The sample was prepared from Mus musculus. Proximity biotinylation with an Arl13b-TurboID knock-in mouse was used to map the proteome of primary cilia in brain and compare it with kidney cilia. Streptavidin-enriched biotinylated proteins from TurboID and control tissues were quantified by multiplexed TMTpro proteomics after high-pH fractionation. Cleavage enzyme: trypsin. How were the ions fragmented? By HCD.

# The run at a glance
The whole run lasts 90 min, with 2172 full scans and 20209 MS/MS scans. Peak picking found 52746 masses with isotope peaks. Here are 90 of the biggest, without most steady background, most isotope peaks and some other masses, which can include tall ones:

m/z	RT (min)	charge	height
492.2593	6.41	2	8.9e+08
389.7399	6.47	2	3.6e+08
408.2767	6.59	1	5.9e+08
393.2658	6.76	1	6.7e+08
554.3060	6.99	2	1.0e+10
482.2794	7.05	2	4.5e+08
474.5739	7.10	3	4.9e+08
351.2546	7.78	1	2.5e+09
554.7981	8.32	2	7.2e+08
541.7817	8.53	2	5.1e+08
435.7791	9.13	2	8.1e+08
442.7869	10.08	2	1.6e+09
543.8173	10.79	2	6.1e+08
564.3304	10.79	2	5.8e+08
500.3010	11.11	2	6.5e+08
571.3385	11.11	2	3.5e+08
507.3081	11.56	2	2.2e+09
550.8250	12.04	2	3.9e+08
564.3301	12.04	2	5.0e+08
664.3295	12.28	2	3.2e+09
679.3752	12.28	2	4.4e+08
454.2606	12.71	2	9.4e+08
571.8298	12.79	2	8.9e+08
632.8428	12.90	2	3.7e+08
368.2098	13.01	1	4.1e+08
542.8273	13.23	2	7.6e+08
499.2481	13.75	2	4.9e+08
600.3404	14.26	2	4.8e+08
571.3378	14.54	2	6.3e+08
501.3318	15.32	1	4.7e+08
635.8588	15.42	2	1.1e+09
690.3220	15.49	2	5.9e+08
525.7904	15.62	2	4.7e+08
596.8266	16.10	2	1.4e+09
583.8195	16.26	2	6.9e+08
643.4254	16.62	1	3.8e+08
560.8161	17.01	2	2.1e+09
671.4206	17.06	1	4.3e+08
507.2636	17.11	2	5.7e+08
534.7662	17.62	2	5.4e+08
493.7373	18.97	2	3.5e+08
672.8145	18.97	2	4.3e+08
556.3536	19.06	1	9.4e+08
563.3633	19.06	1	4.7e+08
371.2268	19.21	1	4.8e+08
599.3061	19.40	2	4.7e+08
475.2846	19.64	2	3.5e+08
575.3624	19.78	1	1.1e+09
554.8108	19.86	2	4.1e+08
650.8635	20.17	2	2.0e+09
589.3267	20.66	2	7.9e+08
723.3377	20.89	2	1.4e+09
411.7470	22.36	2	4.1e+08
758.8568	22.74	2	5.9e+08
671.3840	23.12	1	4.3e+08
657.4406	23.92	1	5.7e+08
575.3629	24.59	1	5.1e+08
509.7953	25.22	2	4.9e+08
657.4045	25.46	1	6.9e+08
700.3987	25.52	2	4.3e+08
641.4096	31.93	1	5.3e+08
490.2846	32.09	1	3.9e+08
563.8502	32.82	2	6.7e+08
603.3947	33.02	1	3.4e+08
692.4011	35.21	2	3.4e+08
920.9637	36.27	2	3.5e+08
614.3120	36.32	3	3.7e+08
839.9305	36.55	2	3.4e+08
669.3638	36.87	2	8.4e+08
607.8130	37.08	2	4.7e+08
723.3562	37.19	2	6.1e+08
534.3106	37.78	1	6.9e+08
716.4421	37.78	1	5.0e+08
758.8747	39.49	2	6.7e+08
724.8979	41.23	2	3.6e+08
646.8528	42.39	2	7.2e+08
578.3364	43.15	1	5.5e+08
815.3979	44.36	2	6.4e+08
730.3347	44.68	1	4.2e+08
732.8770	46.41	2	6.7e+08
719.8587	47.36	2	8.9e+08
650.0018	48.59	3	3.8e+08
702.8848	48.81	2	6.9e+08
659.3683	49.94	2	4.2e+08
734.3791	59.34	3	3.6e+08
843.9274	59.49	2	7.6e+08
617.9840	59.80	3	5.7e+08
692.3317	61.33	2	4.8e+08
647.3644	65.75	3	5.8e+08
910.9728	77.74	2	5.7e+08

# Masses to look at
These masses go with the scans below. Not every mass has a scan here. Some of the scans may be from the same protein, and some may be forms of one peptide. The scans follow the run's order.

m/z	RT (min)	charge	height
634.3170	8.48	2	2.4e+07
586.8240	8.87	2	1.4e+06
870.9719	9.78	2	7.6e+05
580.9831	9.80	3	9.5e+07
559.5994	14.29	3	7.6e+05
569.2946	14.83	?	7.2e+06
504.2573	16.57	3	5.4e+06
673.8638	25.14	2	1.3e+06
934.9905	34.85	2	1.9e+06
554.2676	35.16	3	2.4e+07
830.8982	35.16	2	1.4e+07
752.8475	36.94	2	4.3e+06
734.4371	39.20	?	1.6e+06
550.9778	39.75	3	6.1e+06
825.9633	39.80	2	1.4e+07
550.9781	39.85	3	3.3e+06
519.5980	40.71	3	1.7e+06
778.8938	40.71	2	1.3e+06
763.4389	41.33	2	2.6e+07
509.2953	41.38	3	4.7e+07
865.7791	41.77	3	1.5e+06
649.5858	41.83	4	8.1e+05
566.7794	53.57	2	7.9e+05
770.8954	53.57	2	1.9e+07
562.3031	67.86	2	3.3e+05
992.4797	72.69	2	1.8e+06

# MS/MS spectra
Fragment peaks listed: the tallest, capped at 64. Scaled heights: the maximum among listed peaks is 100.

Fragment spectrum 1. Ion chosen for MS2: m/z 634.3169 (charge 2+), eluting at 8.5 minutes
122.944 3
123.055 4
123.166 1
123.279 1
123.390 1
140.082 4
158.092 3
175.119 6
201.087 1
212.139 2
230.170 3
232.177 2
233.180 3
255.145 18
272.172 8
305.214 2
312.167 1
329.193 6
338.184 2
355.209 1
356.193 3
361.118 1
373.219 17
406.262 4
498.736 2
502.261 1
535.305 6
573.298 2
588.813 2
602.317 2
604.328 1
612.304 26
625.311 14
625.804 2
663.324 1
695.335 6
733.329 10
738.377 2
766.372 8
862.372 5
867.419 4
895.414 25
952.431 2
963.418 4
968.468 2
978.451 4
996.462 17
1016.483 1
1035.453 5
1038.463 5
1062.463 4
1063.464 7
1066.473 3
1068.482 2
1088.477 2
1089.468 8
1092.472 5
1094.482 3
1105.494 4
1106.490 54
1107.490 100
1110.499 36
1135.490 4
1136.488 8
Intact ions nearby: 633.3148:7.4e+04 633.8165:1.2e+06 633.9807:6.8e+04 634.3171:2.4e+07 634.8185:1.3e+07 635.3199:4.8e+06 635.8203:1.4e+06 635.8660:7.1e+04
Fragment annotation: y1 175.119, y2 272.172, y3 373.219, y4 502.261, y5 573.298, y6 733.329, y7 862.372, b1 406.262, b2 535.305, b3 695.335, b4 766.372, b5 895.414, b6 996.462, y1-NH3 158.092, y2-NH3 255.145, y3-H2O 355.209, y3-NH3 356.193, b6-H2O 978.451, a4 738.377, a5 867.419, a6 968.468, parent-H2O 2+ 625.311, parent-NH3 2+ 625.804, internal EC(+57.02)A 361.118, intact tag 305.214
Candidates, best first:
- (+304.21)-TEC(+57.02)AETPR, probability 99%

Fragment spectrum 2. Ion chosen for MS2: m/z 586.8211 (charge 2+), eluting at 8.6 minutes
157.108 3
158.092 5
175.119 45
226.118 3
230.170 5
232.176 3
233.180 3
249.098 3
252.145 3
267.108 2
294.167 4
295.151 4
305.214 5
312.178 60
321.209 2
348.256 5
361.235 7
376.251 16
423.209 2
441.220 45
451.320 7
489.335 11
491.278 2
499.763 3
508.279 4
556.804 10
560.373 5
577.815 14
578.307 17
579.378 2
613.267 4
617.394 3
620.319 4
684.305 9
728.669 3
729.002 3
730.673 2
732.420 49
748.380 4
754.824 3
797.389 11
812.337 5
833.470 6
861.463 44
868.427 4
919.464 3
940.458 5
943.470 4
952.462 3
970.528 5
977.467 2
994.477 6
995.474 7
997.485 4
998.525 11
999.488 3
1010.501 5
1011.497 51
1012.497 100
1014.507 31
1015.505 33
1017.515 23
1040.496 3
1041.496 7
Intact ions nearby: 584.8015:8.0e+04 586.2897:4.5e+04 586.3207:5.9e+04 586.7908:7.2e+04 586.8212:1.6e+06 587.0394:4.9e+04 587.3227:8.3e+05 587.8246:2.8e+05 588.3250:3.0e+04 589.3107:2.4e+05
Fragment annotation: y1 175.119, y2 312.178, y3 441.220, y5 613.267, y6 684.305, y7 797.389, b1 376.251, b2 489.335, b3 560.373, b4 617.394, b5 732.420, b6 861.463, b7 998.525, b7 2+ 499.763, y1-H2O 157.108, y1-NH3 158.092, y2-H2O 294.167, y2-NH3 295.151, y3-H2O 423.209, a1 348.256, a6 833.470, a7 970.528, parent-H2O 2+ 577.815, parent-NH3 2+ 578.307, internal EH-H2O 249.098, internal EH 267.108, intact tag 305.214
Candidates, best first:
- (+304.21)-AIAGDEHR, probability 99%

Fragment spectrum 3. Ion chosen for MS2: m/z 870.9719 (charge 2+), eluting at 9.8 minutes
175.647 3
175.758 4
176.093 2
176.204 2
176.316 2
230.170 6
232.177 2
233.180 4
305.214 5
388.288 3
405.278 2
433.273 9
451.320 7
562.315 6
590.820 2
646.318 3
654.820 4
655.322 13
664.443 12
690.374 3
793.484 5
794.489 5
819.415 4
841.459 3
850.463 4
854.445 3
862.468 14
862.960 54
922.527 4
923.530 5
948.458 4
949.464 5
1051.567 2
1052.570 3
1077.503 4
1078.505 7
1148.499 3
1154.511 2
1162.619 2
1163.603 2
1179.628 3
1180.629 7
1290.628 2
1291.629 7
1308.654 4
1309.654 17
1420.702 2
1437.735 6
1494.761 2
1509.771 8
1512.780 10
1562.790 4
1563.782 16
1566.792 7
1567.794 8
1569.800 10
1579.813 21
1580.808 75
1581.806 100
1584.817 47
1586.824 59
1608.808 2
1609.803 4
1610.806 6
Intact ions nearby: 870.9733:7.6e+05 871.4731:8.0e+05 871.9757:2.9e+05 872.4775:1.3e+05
Fragment annotation: y1 451.320, y3 664.443, y4 793.484, y5 922.527, y6 1051.567, y7 1179.628, b1 433.273, b2 562.315, b3 690.374, b4 819.415, b5 948.458, b6 1077.503, b8 1290.628, a1 405.278, intact tag 305.214, y4 isotope 794.489, y5 isotope 923.530, b5 isotope 949.464
Candidates, best first:
- (+304.21)-QEQEEEGRK(+304.21), probability 90%

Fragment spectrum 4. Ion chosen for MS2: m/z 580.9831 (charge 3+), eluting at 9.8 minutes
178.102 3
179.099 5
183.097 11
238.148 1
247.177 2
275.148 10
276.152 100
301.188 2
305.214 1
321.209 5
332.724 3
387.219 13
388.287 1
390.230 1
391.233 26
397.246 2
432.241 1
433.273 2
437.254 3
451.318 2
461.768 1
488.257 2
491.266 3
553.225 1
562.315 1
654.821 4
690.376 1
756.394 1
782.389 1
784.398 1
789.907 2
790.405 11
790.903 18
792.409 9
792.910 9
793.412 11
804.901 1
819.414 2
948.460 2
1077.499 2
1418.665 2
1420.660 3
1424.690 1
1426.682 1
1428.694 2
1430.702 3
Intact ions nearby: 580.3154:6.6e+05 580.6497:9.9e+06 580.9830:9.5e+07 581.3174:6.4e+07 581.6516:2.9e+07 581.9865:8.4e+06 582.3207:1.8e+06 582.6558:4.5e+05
The same neutral mass as scan 3, in a different charge state and at about the same time. Recurring here: that scan's b1, b2, b3, b4, b5, b6 and y1.
Fragment annotation: y1 451.318, y3 2+ 332.724, y4 2+ 397.246, y5 2+ 461.768, b1 433.273, b2 562.315, b3 690.376, b4 819.414, b5 948.460, b6 1077.499, intact tag 305.214
Candidates, best first:
- (+304.21)-QEQEEEGRK(+304.21), probability 90%

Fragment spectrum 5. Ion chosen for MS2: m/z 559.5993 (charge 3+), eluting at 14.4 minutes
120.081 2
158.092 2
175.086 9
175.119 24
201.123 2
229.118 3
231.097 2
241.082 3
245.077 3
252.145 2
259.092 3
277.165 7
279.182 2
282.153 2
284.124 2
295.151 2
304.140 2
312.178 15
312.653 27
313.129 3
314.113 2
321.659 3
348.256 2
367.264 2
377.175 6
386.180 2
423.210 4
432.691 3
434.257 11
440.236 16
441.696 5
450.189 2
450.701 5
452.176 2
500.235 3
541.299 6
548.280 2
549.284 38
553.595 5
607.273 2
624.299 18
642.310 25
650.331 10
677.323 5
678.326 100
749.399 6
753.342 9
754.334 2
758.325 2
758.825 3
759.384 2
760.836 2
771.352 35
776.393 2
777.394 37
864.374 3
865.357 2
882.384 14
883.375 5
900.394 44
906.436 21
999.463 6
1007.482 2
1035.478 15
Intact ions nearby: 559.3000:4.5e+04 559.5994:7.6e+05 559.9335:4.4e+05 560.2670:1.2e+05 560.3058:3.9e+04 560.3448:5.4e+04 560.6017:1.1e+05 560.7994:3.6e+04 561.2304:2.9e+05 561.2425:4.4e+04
Fragment annotation: y1 175.119, y2 312.178, y3 440.236, y4 642.310, y4 2+ 321.659, y5 771.352, y5 2+ 386.180, y6 900.394, y6 2+ 450.701, y7 999.463, y7 2+ 500.235, b1 434.257, b2 549.284, b3 678.326, b4 777.394, b5 906.436, b6 1035.478, y1-NH3 158.092, y2-NH3 295.151, y3-NH3 423.210, y4-H2O 624.299, y5-H2O 753.342, y5-H2O 2+ 377.175, y6-H2O 882.384, y6-NH3 883.375, y6-H2O 2+ 441.696, b4-H2O 759.384, a3 650.331, a4 749.399, a6 1007.482, parent-H2O 3+ 553.595, internal EV-CO 201.123, internal EV 229.118, internal EE-CO 231.097, internal EE-H2O 241.082, internal DE 245.077, internal EE 259.092
Candidates, best first:
- (+304.21)-EDEVEEW(+15.99)QHR, probability 90%

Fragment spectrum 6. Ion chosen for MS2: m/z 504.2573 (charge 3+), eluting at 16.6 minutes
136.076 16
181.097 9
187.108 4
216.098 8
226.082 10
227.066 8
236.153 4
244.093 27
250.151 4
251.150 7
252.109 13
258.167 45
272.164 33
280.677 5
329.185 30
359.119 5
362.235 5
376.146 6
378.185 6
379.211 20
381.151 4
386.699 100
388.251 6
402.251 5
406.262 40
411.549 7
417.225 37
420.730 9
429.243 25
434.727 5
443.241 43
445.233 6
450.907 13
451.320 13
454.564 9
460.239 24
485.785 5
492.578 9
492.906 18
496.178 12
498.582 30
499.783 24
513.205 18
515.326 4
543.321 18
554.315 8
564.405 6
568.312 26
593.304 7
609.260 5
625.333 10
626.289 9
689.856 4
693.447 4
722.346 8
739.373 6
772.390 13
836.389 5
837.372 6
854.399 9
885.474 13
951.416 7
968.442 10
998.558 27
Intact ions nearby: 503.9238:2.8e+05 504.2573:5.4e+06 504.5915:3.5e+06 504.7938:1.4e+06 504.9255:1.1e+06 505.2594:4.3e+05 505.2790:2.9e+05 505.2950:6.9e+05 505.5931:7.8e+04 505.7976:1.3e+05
Fragment annotation: y3 376.146, y4 513.205, y5 626.289, y6 739.373, y7 854.399, y8 968.442, b1 406.262, b2 543.321, b2 2+ 272.164, b3 2+ 329.185, b4 772.390, b4 2+ 386.699, b5 885.474, b5 2+ 443.241, b6 998.558, b6 2+ 499.783, b7 2+ 568.312, b8 2+ 625.333, b9 2+ 689.856, y2-H2O 244.093, y3-NH3 359.119, y4-NH3 496.178, y5-NH3 609.260, y6-NH3 722.346, y7-H2O 836.389, y7-NH3 837.372, y8-NH3 951.416, b4-NH3 2+ 378.185, b5-NH3 2+ 434.727, a2 515.326, parent-NH3 3+ 498.582, internal IH 251.150, internal HN 252.109, internal HNE 381.151
Candidates, best first:
- (+304.21)-THNDIIHNEN, probability 99%

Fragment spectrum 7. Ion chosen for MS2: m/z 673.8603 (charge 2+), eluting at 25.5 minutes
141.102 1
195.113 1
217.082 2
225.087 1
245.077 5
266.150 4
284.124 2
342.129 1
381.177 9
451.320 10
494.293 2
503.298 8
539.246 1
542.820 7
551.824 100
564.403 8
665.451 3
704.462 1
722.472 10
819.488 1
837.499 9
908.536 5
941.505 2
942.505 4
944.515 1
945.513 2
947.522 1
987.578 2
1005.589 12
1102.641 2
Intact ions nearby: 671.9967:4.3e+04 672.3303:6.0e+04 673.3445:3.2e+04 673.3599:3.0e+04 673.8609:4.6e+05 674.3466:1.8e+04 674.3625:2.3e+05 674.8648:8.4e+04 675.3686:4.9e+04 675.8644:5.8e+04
Fragment annotation: y1 451.320, y2 564.403, y3 665.451, y4 722.472, y5 837.499, y6 908.536, y7 1005.589, y7 2+ 503.298, y8 1102.641, y8 2+ 551.824, b2 245.077, b3 342.129, y4-H2O 704.462, y5-H2O 819.488, y7-H2O 987.578, y7-H2O 2+ 494.293, y8-H2O 2+ 542.820, a2 217.082, internal PP 195.113, internal PPA 266.150, internal PAD 284.124, internal PPAD 381.177, internal PPADGT 539.246
Candidates, best first:
- DEPPADGTLK(+304.21), probability 99%

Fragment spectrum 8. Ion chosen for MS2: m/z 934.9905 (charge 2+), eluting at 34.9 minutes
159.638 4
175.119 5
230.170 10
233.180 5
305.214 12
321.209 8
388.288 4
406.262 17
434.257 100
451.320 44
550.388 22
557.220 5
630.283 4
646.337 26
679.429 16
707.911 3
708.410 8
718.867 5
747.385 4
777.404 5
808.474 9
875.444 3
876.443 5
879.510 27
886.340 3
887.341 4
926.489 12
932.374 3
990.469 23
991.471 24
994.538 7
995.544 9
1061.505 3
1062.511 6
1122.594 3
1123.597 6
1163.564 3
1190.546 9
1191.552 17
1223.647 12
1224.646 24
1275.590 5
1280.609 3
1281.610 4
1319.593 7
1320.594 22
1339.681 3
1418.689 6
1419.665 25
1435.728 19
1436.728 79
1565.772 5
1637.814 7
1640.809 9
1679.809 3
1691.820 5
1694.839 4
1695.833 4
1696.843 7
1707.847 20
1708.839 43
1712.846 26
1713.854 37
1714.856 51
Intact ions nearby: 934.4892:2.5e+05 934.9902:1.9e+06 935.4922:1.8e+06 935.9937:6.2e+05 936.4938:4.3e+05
Fragment annotation: y1 451.320, y2 550.388, y3 679.429, y4 808.474, y5 879.510, y6 994.538, y7 1122.594, y8 1223.647, y10 1435.728, b1 434.257, b3 646.337, b4 747.385, b5 875.444, b6 990.469, b7 1061.505, b8 1190.546, b9 1319.593, y10-NH3 1418.689, a1 406.262, internal PDTQD 557.220, intact tag 305.214, b6 isotope 991.471
Candidates, best first:
- (+304.21)-EPDTQDAEEVK(+304.21), probability 99%

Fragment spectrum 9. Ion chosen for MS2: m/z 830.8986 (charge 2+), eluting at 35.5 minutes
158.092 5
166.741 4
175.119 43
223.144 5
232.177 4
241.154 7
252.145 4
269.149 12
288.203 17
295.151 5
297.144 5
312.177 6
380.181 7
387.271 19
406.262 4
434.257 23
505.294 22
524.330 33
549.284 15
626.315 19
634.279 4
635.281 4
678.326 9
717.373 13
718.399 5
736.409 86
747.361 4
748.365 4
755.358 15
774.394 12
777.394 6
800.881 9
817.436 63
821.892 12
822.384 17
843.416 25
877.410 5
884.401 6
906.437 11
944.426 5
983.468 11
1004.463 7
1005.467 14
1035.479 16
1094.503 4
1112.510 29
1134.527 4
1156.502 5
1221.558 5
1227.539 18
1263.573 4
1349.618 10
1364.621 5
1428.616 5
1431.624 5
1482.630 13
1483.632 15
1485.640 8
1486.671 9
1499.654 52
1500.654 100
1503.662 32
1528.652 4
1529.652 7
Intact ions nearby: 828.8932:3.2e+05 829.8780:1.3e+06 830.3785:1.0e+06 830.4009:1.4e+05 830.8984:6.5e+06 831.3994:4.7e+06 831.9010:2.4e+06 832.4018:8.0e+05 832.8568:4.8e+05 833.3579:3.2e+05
Relative to scan 5, the neutral mass is about 15.99 Da lighter. Recurring here: that scan's b1, b2, b3, b4, b5, b6, y1 and y2. Shifted by that mass: that scan's y4 to 626.315, y5 to 755.358, y6 to 884.401, y7 to 983.468.
Fragment annotation: y1 175.119, y2 312.177, y4 626.315, y5 755.358, y6 884.401, y7 983.468, y8 1112.510, y9 1227.539, b1 434.257, b2 549.284, b3 678.326, b4 777.394, b5 906.437, b6 1035.479, b7 1221.558, b8 1349.618, b9 1486.671, y1-NH3 158.092, y2-NH3 295.151, y8-H2O 1094.503, a1 406.262, parent-H2O 2+ 821.892, parent-NH3 2+ 822.384
Candidates, best first:
- (+304.21)-EDEVEEWQHR, probability 99%

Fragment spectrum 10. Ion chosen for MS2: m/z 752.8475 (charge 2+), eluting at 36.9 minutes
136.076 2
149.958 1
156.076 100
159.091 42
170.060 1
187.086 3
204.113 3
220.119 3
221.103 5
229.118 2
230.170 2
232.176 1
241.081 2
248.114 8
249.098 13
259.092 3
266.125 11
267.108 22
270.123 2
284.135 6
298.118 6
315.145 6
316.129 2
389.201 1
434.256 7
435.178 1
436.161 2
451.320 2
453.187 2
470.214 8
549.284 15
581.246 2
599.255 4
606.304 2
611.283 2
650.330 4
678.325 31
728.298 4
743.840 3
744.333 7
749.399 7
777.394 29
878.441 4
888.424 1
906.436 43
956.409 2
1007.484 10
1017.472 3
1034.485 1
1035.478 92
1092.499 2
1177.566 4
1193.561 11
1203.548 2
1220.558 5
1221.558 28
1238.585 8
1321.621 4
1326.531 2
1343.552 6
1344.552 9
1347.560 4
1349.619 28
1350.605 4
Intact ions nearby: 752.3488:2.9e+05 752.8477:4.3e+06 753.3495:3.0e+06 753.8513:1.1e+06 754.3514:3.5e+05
Compared with scan 9, the neutral mass is about 156.10 Da lighter. Shared peaks include scan 9's b1, b2, b3, b4, b5, b6, b7 and b8. Moved by the same mass: scan 9's y2 to 156.076 (y1 here), y4 to 470.214 (y3 here), y5 to 599.255 (y4 here), y6 to 728.298 (y5 here), y8 to 956.409 (y7 here).
Fragment annotation: y1 156.076, y2 284.135, y3 470.214, y4 599.255, y5 728.298, y7 956.409, b1 434.256, b2 549.284, b3 678.325, b4 777.394, b5 906.436, b6 1035.478, b7 1221.558, b8 1349.619, y2-H2O 266.125, y2-NH3 267.108, y3-NH3 453.187, y4-H2O 581.246, b5-H2O 888.424, b6-H2O 1017.472, b7-H2O 1203.548, a3 650.330, a4 749.399, a5 878.441, a6 1007.484, a7 1193.561, a8 1321.621, parent-H2O 2+ 743.840, parent-NH3 2+ 744.333, internal EV 229.118, internal EE-H2O 241.081, internal EE 259.092, internal EW-H2O 298.118, internal WQ 315.145, internal EW 316.129, imm W 159.091
Candidates, best first:
- (+304.21)-EDEVEEWQH, probability 99%

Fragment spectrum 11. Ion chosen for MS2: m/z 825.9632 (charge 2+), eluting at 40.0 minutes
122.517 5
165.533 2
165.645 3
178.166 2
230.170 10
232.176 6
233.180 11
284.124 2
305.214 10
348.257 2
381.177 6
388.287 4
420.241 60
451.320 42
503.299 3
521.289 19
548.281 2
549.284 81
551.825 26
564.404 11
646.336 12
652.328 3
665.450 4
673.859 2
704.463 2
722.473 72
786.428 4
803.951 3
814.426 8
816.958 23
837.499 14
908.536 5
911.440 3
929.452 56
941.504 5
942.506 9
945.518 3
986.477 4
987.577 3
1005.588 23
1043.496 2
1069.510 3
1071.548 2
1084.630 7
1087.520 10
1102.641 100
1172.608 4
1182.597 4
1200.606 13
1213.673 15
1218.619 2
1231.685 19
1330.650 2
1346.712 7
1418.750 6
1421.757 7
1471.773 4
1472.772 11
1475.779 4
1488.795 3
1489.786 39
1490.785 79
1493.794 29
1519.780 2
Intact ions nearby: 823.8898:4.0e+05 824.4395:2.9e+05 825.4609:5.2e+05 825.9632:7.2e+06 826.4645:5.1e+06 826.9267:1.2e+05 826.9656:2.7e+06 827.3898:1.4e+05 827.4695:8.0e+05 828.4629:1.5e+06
Compared with scan 7, this peptide measures about 304.21 Da heavier. The peaks in common include scan 7's y3, y4, y5, y6, y7, y7 2+, y8 and y8 2+. Shifted by that mass: that scan's b2 to 549.284, b3 to 646.336.
Fragment annotation: y1 451.320, y2 564.404, y3 665.450, y4 722.473, y5 837.499, y6 908.536, y7 1005.588, y7 2+ 503.299, y8 1102.641, y8 2+ 551.825, y9 1231.685, b1 420.241, b2 549.284, b3 646.336, b5 814.426, b6 929.452, b7 986.477, b8 1087.520, b9 1200.606, y4-H2O 704.463, y7-H2O 987.577, y8-H2O 1084.630, y9-H2O 1213.673, b6-H2O 911.440, b8-H2O 1069.510, b9-H2O 1182.597, a2 521.289, a5 786.428, a9 1172.608, parent-H2O 2+ 816.958, internal PAD 284.124, internal PPAD 381.177, intact tag 305.214
Candidates, best first:
- (+304.21)-DEPPADGTLK(+304.21), probability 99%

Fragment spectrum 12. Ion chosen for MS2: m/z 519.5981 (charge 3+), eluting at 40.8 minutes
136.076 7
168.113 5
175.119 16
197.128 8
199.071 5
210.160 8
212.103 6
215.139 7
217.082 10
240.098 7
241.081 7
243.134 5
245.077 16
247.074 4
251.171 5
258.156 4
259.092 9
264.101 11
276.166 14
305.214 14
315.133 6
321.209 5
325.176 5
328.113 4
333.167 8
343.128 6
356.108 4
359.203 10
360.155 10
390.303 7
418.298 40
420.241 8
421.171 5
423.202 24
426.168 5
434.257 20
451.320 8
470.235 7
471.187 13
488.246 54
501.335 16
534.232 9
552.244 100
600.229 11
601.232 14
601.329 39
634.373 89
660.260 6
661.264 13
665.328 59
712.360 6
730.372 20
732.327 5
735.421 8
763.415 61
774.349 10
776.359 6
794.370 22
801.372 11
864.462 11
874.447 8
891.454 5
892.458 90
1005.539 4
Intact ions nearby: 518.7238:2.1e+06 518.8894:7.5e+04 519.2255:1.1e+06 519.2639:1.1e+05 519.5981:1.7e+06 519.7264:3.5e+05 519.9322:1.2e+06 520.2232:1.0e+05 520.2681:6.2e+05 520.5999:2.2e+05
Fragment annotation: y1 175.119, y2 276.166, y3 423.202, y3 2+ 212.103, y4 552.244, y5 665.328, y5 2+ 333.167, y6 794.370, b1 418.298, b3 634.373, b4 763.415, b5 892.458, b6 1005.539, y2-H2O 258.156, y3-CH4SO 359.203, y4-CH4SO 488.246, y4-H2O 534.232, y5-CH4SO 601.329, y6-CH4SO 730.372, y6-H2O 776.359, b2-H2O 501.335, b5-H2O 874.447, a1 390.303, a4 735.421, a5 864.462, internal TD-H2O 199.071, internal EI-CO 215.139, internal TD 217.082, internal EE-H2O 241.081, internal EI 243.134, internal DE 245.077, internal EE 259.092, intact tag 305.214
Candidates, best first:
- (+304.21)-LTDEEIEM(+15.99)TR, probability 99%

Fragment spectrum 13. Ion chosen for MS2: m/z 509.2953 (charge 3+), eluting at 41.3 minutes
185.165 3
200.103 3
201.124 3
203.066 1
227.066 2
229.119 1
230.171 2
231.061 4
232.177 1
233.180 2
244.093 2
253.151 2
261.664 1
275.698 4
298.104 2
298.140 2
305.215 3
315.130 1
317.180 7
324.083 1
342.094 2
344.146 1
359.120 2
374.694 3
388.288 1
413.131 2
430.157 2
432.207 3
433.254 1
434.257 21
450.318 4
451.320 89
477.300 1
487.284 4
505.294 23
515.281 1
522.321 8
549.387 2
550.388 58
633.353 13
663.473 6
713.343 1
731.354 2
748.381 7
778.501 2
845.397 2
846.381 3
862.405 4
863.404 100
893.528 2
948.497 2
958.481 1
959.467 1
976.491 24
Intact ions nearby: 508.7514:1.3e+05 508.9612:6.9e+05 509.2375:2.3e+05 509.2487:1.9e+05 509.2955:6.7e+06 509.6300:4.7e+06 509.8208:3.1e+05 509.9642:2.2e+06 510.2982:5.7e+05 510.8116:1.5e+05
Fragment annotation: y1 451.320, y2 550.388, y2 2+ 275.698, y3 663.473, y4 778.501, y5 893.528, b1 434.257, b2 505.294, b3 633.353, b4 748.381, b5 863.404, b6 976.491, b2-H2O 487.284, b4-NH3 731.354, b5-H2O 845.397, b5-NH3 846.381, b6-H2O 958.481, b6-NH3 959.467, a2 477.300, a6 948.497, internal AQ 200.103, internal DL-CO 201.124, internal DD-CO 203.066, internal DL 229.119, internal DD 231.061, internal QD 244.093, internal AQD 315.130, internal DDL 344.146, internal QDD 359.120, internal AQDD 430.157, intact tag 305.215
Candidates, best first:
- (+304.21)-EAQDDLVK(+304.21), probability 99%

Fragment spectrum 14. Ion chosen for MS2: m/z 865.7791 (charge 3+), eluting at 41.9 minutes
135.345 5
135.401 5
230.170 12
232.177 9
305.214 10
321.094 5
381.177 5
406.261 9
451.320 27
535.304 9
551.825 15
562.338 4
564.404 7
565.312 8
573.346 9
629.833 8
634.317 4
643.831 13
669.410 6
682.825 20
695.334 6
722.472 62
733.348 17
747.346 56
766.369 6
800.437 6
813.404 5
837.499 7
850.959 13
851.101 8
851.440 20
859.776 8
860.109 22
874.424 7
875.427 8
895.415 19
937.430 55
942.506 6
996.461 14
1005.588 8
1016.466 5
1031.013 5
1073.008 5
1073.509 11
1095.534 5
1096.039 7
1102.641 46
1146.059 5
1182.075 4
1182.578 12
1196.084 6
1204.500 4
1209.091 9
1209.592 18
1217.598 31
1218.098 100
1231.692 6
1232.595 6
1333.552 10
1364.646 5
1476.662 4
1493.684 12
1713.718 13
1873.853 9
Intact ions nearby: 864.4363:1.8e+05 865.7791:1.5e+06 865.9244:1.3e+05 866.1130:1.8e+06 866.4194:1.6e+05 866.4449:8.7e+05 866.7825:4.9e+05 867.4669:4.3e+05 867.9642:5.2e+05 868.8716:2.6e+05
Relative to scan 11, the neutral mass is about 944.40 Da heavier. The peaks in common include scan 11's y1, y2, y4, y5, y7, y8, y8 2+ and y9. Shifted by that mass: scan 11's b1 to 1364.646 (b9 here), b2 to 1493.684 (b10 here), b6 to 1873.853 (b14 here).
Fragment annotation: y1 451.320, y2 564.404, y4 722.472, y5 837.499, y7 1005.588, y8 1102.641, y8 2+ 551.825, y9 1231.692, y12 2+ 800.437, y13 2+ 850.959, y16 2+ 1031.013, y17 2+ 1095.534, b1 406.261, b2 535.304, b3 695.334, b4 766.369, b5 895.415, b6 996.461, b9 1364.646, b9 2+ 682.825, b10 1493.684, b10 2+ 747.346, b14 1873.853, b14 2+ 937.430, b16 2+ 1016.466, b17 2+ 1073.008, b8-NH3 1232.595, b10-NH3 1476.662, parent-H2O 3+ 859.776, parent-NH3 3+ 860.109, internal PPAD 381.177, intact tag 305.214, b17 2+ isotope 1073.509, y17 2+ isotope 1096.039
Candidates, best first:
- (+304.21)-TEC(+57.02)AETPRDEPPADGTLK(+304.21), probability 99%

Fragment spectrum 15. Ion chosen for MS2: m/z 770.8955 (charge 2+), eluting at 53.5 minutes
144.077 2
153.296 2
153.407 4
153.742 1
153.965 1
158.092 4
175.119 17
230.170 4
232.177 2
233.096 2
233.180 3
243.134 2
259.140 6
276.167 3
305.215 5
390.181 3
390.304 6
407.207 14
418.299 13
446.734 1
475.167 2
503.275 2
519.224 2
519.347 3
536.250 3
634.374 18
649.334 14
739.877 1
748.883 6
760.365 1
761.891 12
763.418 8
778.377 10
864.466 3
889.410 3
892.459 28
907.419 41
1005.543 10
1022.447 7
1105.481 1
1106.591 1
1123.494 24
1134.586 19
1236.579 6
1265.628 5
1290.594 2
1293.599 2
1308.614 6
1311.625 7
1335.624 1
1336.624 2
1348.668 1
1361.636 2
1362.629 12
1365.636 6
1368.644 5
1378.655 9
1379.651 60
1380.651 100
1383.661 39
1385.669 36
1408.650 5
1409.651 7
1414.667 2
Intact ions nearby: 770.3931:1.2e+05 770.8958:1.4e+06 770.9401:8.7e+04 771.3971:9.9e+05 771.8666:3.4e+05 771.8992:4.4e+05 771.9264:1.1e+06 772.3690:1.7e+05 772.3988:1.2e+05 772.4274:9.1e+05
Against scan 12, this peptide measures about 16.00 Da lighter. The peaks in common include scan 12's b1, b3, b4, b5, b6, y1 and y2. Moved by the same mass: scan 12's y3 to 407.207, y4 to 536.250, y5 to 649.334, y6 to 778.377.
Fragment annotation: y1 175.119, y2 276.167, y3 407.207, y4 536.250, y5 649.334, y6 778.377, y7 907.419, y8 1022.447, y9 1123.494, b1 418.299, b2 519.347, b3 634.374, b4 763.418, b5 892.459, b6 1005.543, b7 1134.586, b8 1265.628, y1-NH3 158.092, y2-NH3 259.140, y3-NH3 390.181, y4-NH3 519.224, y6-H2O 760.365, y7-H2O 889.410, y9-H2O 1105.481, b9-H2O 1348.668, a1 390.304, a5 864.466, a7 1106.591, parent-H2O 2+ 761.891, internal MT 233.096, internal EI 243.134, internal TDEE 475.167, intact tag 305.215
Candidates, best first:
- (+304.21)-LTDEEIEMTR, probability 99%

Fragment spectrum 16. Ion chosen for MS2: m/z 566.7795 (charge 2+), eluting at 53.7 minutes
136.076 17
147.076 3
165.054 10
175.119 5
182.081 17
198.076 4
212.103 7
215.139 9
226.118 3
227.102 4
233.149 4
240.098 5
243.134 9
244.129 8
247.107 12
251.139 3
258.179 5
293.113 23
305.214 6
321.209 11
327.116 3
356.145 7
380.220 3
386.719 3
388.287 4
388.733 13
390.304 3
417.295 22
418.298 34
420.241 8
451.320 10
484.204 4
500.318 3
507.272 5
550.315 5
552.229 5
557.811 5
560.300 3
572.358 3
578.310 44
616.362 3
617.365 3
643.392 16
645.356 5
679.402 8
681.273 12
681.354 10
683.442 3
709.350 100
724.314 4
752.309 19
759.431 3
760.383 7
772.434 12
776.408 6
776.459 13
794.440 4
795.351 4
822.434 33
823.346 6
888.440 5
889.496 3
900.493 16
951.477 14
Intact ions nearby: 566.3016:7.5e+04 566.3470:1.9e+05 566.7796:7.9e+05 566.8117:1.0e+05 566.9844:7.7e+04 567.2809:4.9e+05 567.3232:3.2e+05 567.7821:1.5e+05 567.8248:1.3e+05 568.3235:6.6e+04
Fragment annotation: y1 182.081, b1 420.241, b2 507.272, b3 578.310, b4 709.350, b5 822.434, b6 951.477, y2-H2O 293.113, b3-H2O 560.300, a3 550.315, a4 681.354, a5 794.440, internal LE-CO 215.139, internal LE 243.134, imm Y 136.076, intact tag 305.214
Candidates, best first:
- (+304.21)-DSAMLEY, probability 99%

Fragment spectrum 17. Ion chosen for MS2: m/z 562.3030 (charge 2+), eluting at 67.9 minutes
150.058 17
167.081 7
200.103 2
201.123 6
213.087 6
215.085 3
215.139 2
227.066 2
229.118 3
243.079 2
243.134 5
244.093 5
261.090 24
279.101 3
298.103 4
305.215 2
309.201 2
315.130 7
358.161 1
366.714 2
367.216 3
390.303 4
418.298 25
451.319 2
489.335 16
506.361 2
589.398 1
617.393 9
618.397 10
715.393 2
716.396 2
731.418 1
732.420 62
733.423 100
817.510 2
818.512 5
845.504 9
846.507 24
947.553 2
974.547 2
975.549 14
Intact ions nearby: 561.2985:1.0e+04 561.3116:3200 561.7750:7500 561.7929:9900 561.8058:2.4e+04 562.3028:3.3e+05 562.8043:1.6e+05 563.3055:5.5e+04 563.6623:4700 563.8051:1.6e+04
Fragment annotation: y1 150.058, y2 279.101, b1 418.298, b2 489.335, b3 617.393, b4 732.420, b5 845.504, b6 974.547, y2-H2O 261.090, b4-NH3 715.393, a1 390.303, a3 589.398, a5 817.510, internal AQ 200.103, internal DL-CO 201.123, internal LE-CO 215.139, internal DL 229.118, internal LE 243.134, internal QD 244.093, internal AQD 315.130, internal DLE 358.161, intact tag 305.215
Candidates, best first:
- (+304.21)-IAQDLEM, probability 99%

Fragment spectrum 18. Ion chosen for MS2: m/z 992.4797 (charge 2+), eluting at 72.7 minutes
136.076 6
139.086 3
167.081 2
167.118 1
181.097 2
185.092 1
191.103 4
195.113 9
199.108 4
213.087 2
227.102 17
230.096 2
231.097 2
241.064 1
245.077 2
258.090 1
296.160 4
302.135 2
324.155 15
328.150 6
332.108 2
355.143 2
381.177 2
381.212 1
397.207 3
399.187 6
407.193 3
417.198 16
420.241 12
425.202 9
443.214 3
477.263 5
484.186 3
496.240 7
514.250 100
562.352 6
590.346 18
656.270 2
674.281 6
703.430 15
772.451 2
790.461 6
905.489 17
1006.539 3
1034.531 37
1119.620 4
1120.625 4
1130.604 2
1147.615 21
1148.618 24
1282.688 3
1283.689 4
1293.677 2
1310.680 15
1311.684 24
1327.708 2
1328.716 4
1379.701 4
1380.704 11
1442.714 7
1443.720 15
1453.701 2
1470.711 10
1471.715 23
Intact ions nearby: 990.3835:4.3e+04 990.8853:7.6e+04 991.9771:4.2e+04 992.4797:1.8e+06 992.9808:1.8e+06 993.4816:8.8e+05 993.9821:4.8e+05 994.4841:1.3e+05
Fragment annotation: y2 191.103, y4 417.198, y5 514.250, y6 674.281, b1 420.241, b2 477.263, b3 590.346, b4 703.430, b5 790.461, b6 905.489, b7 1034.531, b8 1147.615, b9 1310.680, b10 1470.711, y3-H2O 302.135, y4-H2O 399.187, y5-H2O 496.240, y6-H2O 656.270, b5-H2O 772.451, a3 562.352, a7 1006.539, a8 1119.620, a9 1282.688, a10 1442.714, internal PP-CO 167.118, internal PP 195.113, internal PE-CO 199.108, internal ET-H2O 213.087, internal PE 227.102, internal C(+57.02)P-CO 230.096, internal ET 231.097, internal DE 245.077, internal C(+57.02)P 258.090, internal PPE 324.155, internal PET 328.150, internal SDE 332.108, internal C(+57.02)PP 355.143, internal PPET 425.202, internal C(+57.02)PPE 484.186, imm Y 136.076, a8 isotope 1120.625, b8 isotope 1148.618, a9 isotope 1283.689
Candidates, best first:
- (+304.21)-DGILSDEIYC(+57.02)PPETA, probability 99%

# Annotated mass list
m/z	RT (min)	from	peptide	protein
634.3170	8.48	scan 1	(+304.21)-TEC(+57.02)AETPR	Ppp5c
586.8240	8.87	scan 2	(+304.21)-AIAGDEHR	Ppp5c
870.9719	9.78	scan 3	(+304.21)-QEQEEEGRK(+304.21)	Acot7
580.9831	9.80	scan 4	(+304.21)-QEQEEEGRK(+304.21)	Acot7
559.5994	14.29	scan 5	(+304.21)-EDEVEEW(+15.99)QHR	Ezr
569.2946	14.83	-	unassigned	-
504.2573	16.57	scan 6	(+304.21)-THNDIIHNEN	Ezr
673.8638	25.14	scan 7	DEPPADGTLK(+304.21)	Ppp5c
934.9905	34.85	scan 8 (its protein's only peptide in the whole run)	(+304.21)-EPDTQDAEEVK(+304.21)	Kif5a (rests on one peptide)
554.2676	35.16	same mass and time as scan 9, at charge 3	(+304.21)-EDEVEEWQHR	Ezr
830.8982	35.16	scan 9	(+304.21)-EDEVEEWQHR	Ezr
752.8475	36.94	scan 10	(+304.21)-EDEVEEWQH	Ezr
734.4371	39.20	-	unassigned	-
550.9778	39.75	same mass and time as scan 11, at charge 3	(+304.21)-DEPPADGTLK(+304.21)	Ppp5c
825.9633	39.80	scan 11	(+304.21)-DEPPADGTLK(+304.21)	Ppp5c
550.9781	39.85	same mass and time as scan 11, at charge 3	(+304.21)-DEPPADGTLK(+304.21)	Ppp5c
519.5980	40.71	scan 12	(+304.21)-LTDEEIEM(+15.99)TR	Pmpca
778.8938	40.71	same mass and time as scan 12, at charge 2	(+304.21)-LTDEEIEM(+15.99)TR	Pmpca
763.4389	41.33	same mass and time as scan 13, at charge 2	(+304.21)-EAQDDLVK(+304.21)	Ezr
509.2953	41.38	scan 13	(+304.21)-EAQDDLVK(+304.21)	Ezr
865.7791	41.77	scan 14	(+304.21)-TEC(+57.02)AETPRDEPPADGTLK(+304.21)	Ppp5c
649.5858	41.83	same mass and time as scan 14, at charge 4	(+304.21)-TEC(+57.02)AETPRDEPPADGTLK(+304.21)	Ppp5c
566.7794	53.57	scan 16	(+304.21)-DSAMLEY	Ezr
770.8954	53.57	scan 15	(+304.21)-LTDEEIEMTR	Pmpca
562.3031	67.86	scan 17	(+304.21)-IAQDLEM	Ezr (or a close relative)
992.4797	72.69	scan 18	(+304.21)-DGILSDEIYC(+57.02)PPETA	Ezr

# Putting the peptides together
- Scans 1, 2, 7, 11 and 14: 4 peptides of Serine/threonine-protein phosphatase 5 (Ppp5c, Q60676). These scans cover residues 9-26 and 151-158 of its 499 residues.
- Scans 5, 6, 9, 10, 13, 16, 17 and 18: 7 peptides of Ezrin (Ezr, P26040). These scans cover residues 108-122, 185-191, 194-200, 439-448, 451-458 and 548-557 of its 586 residues. 1 of the peptides could also come from a close relative.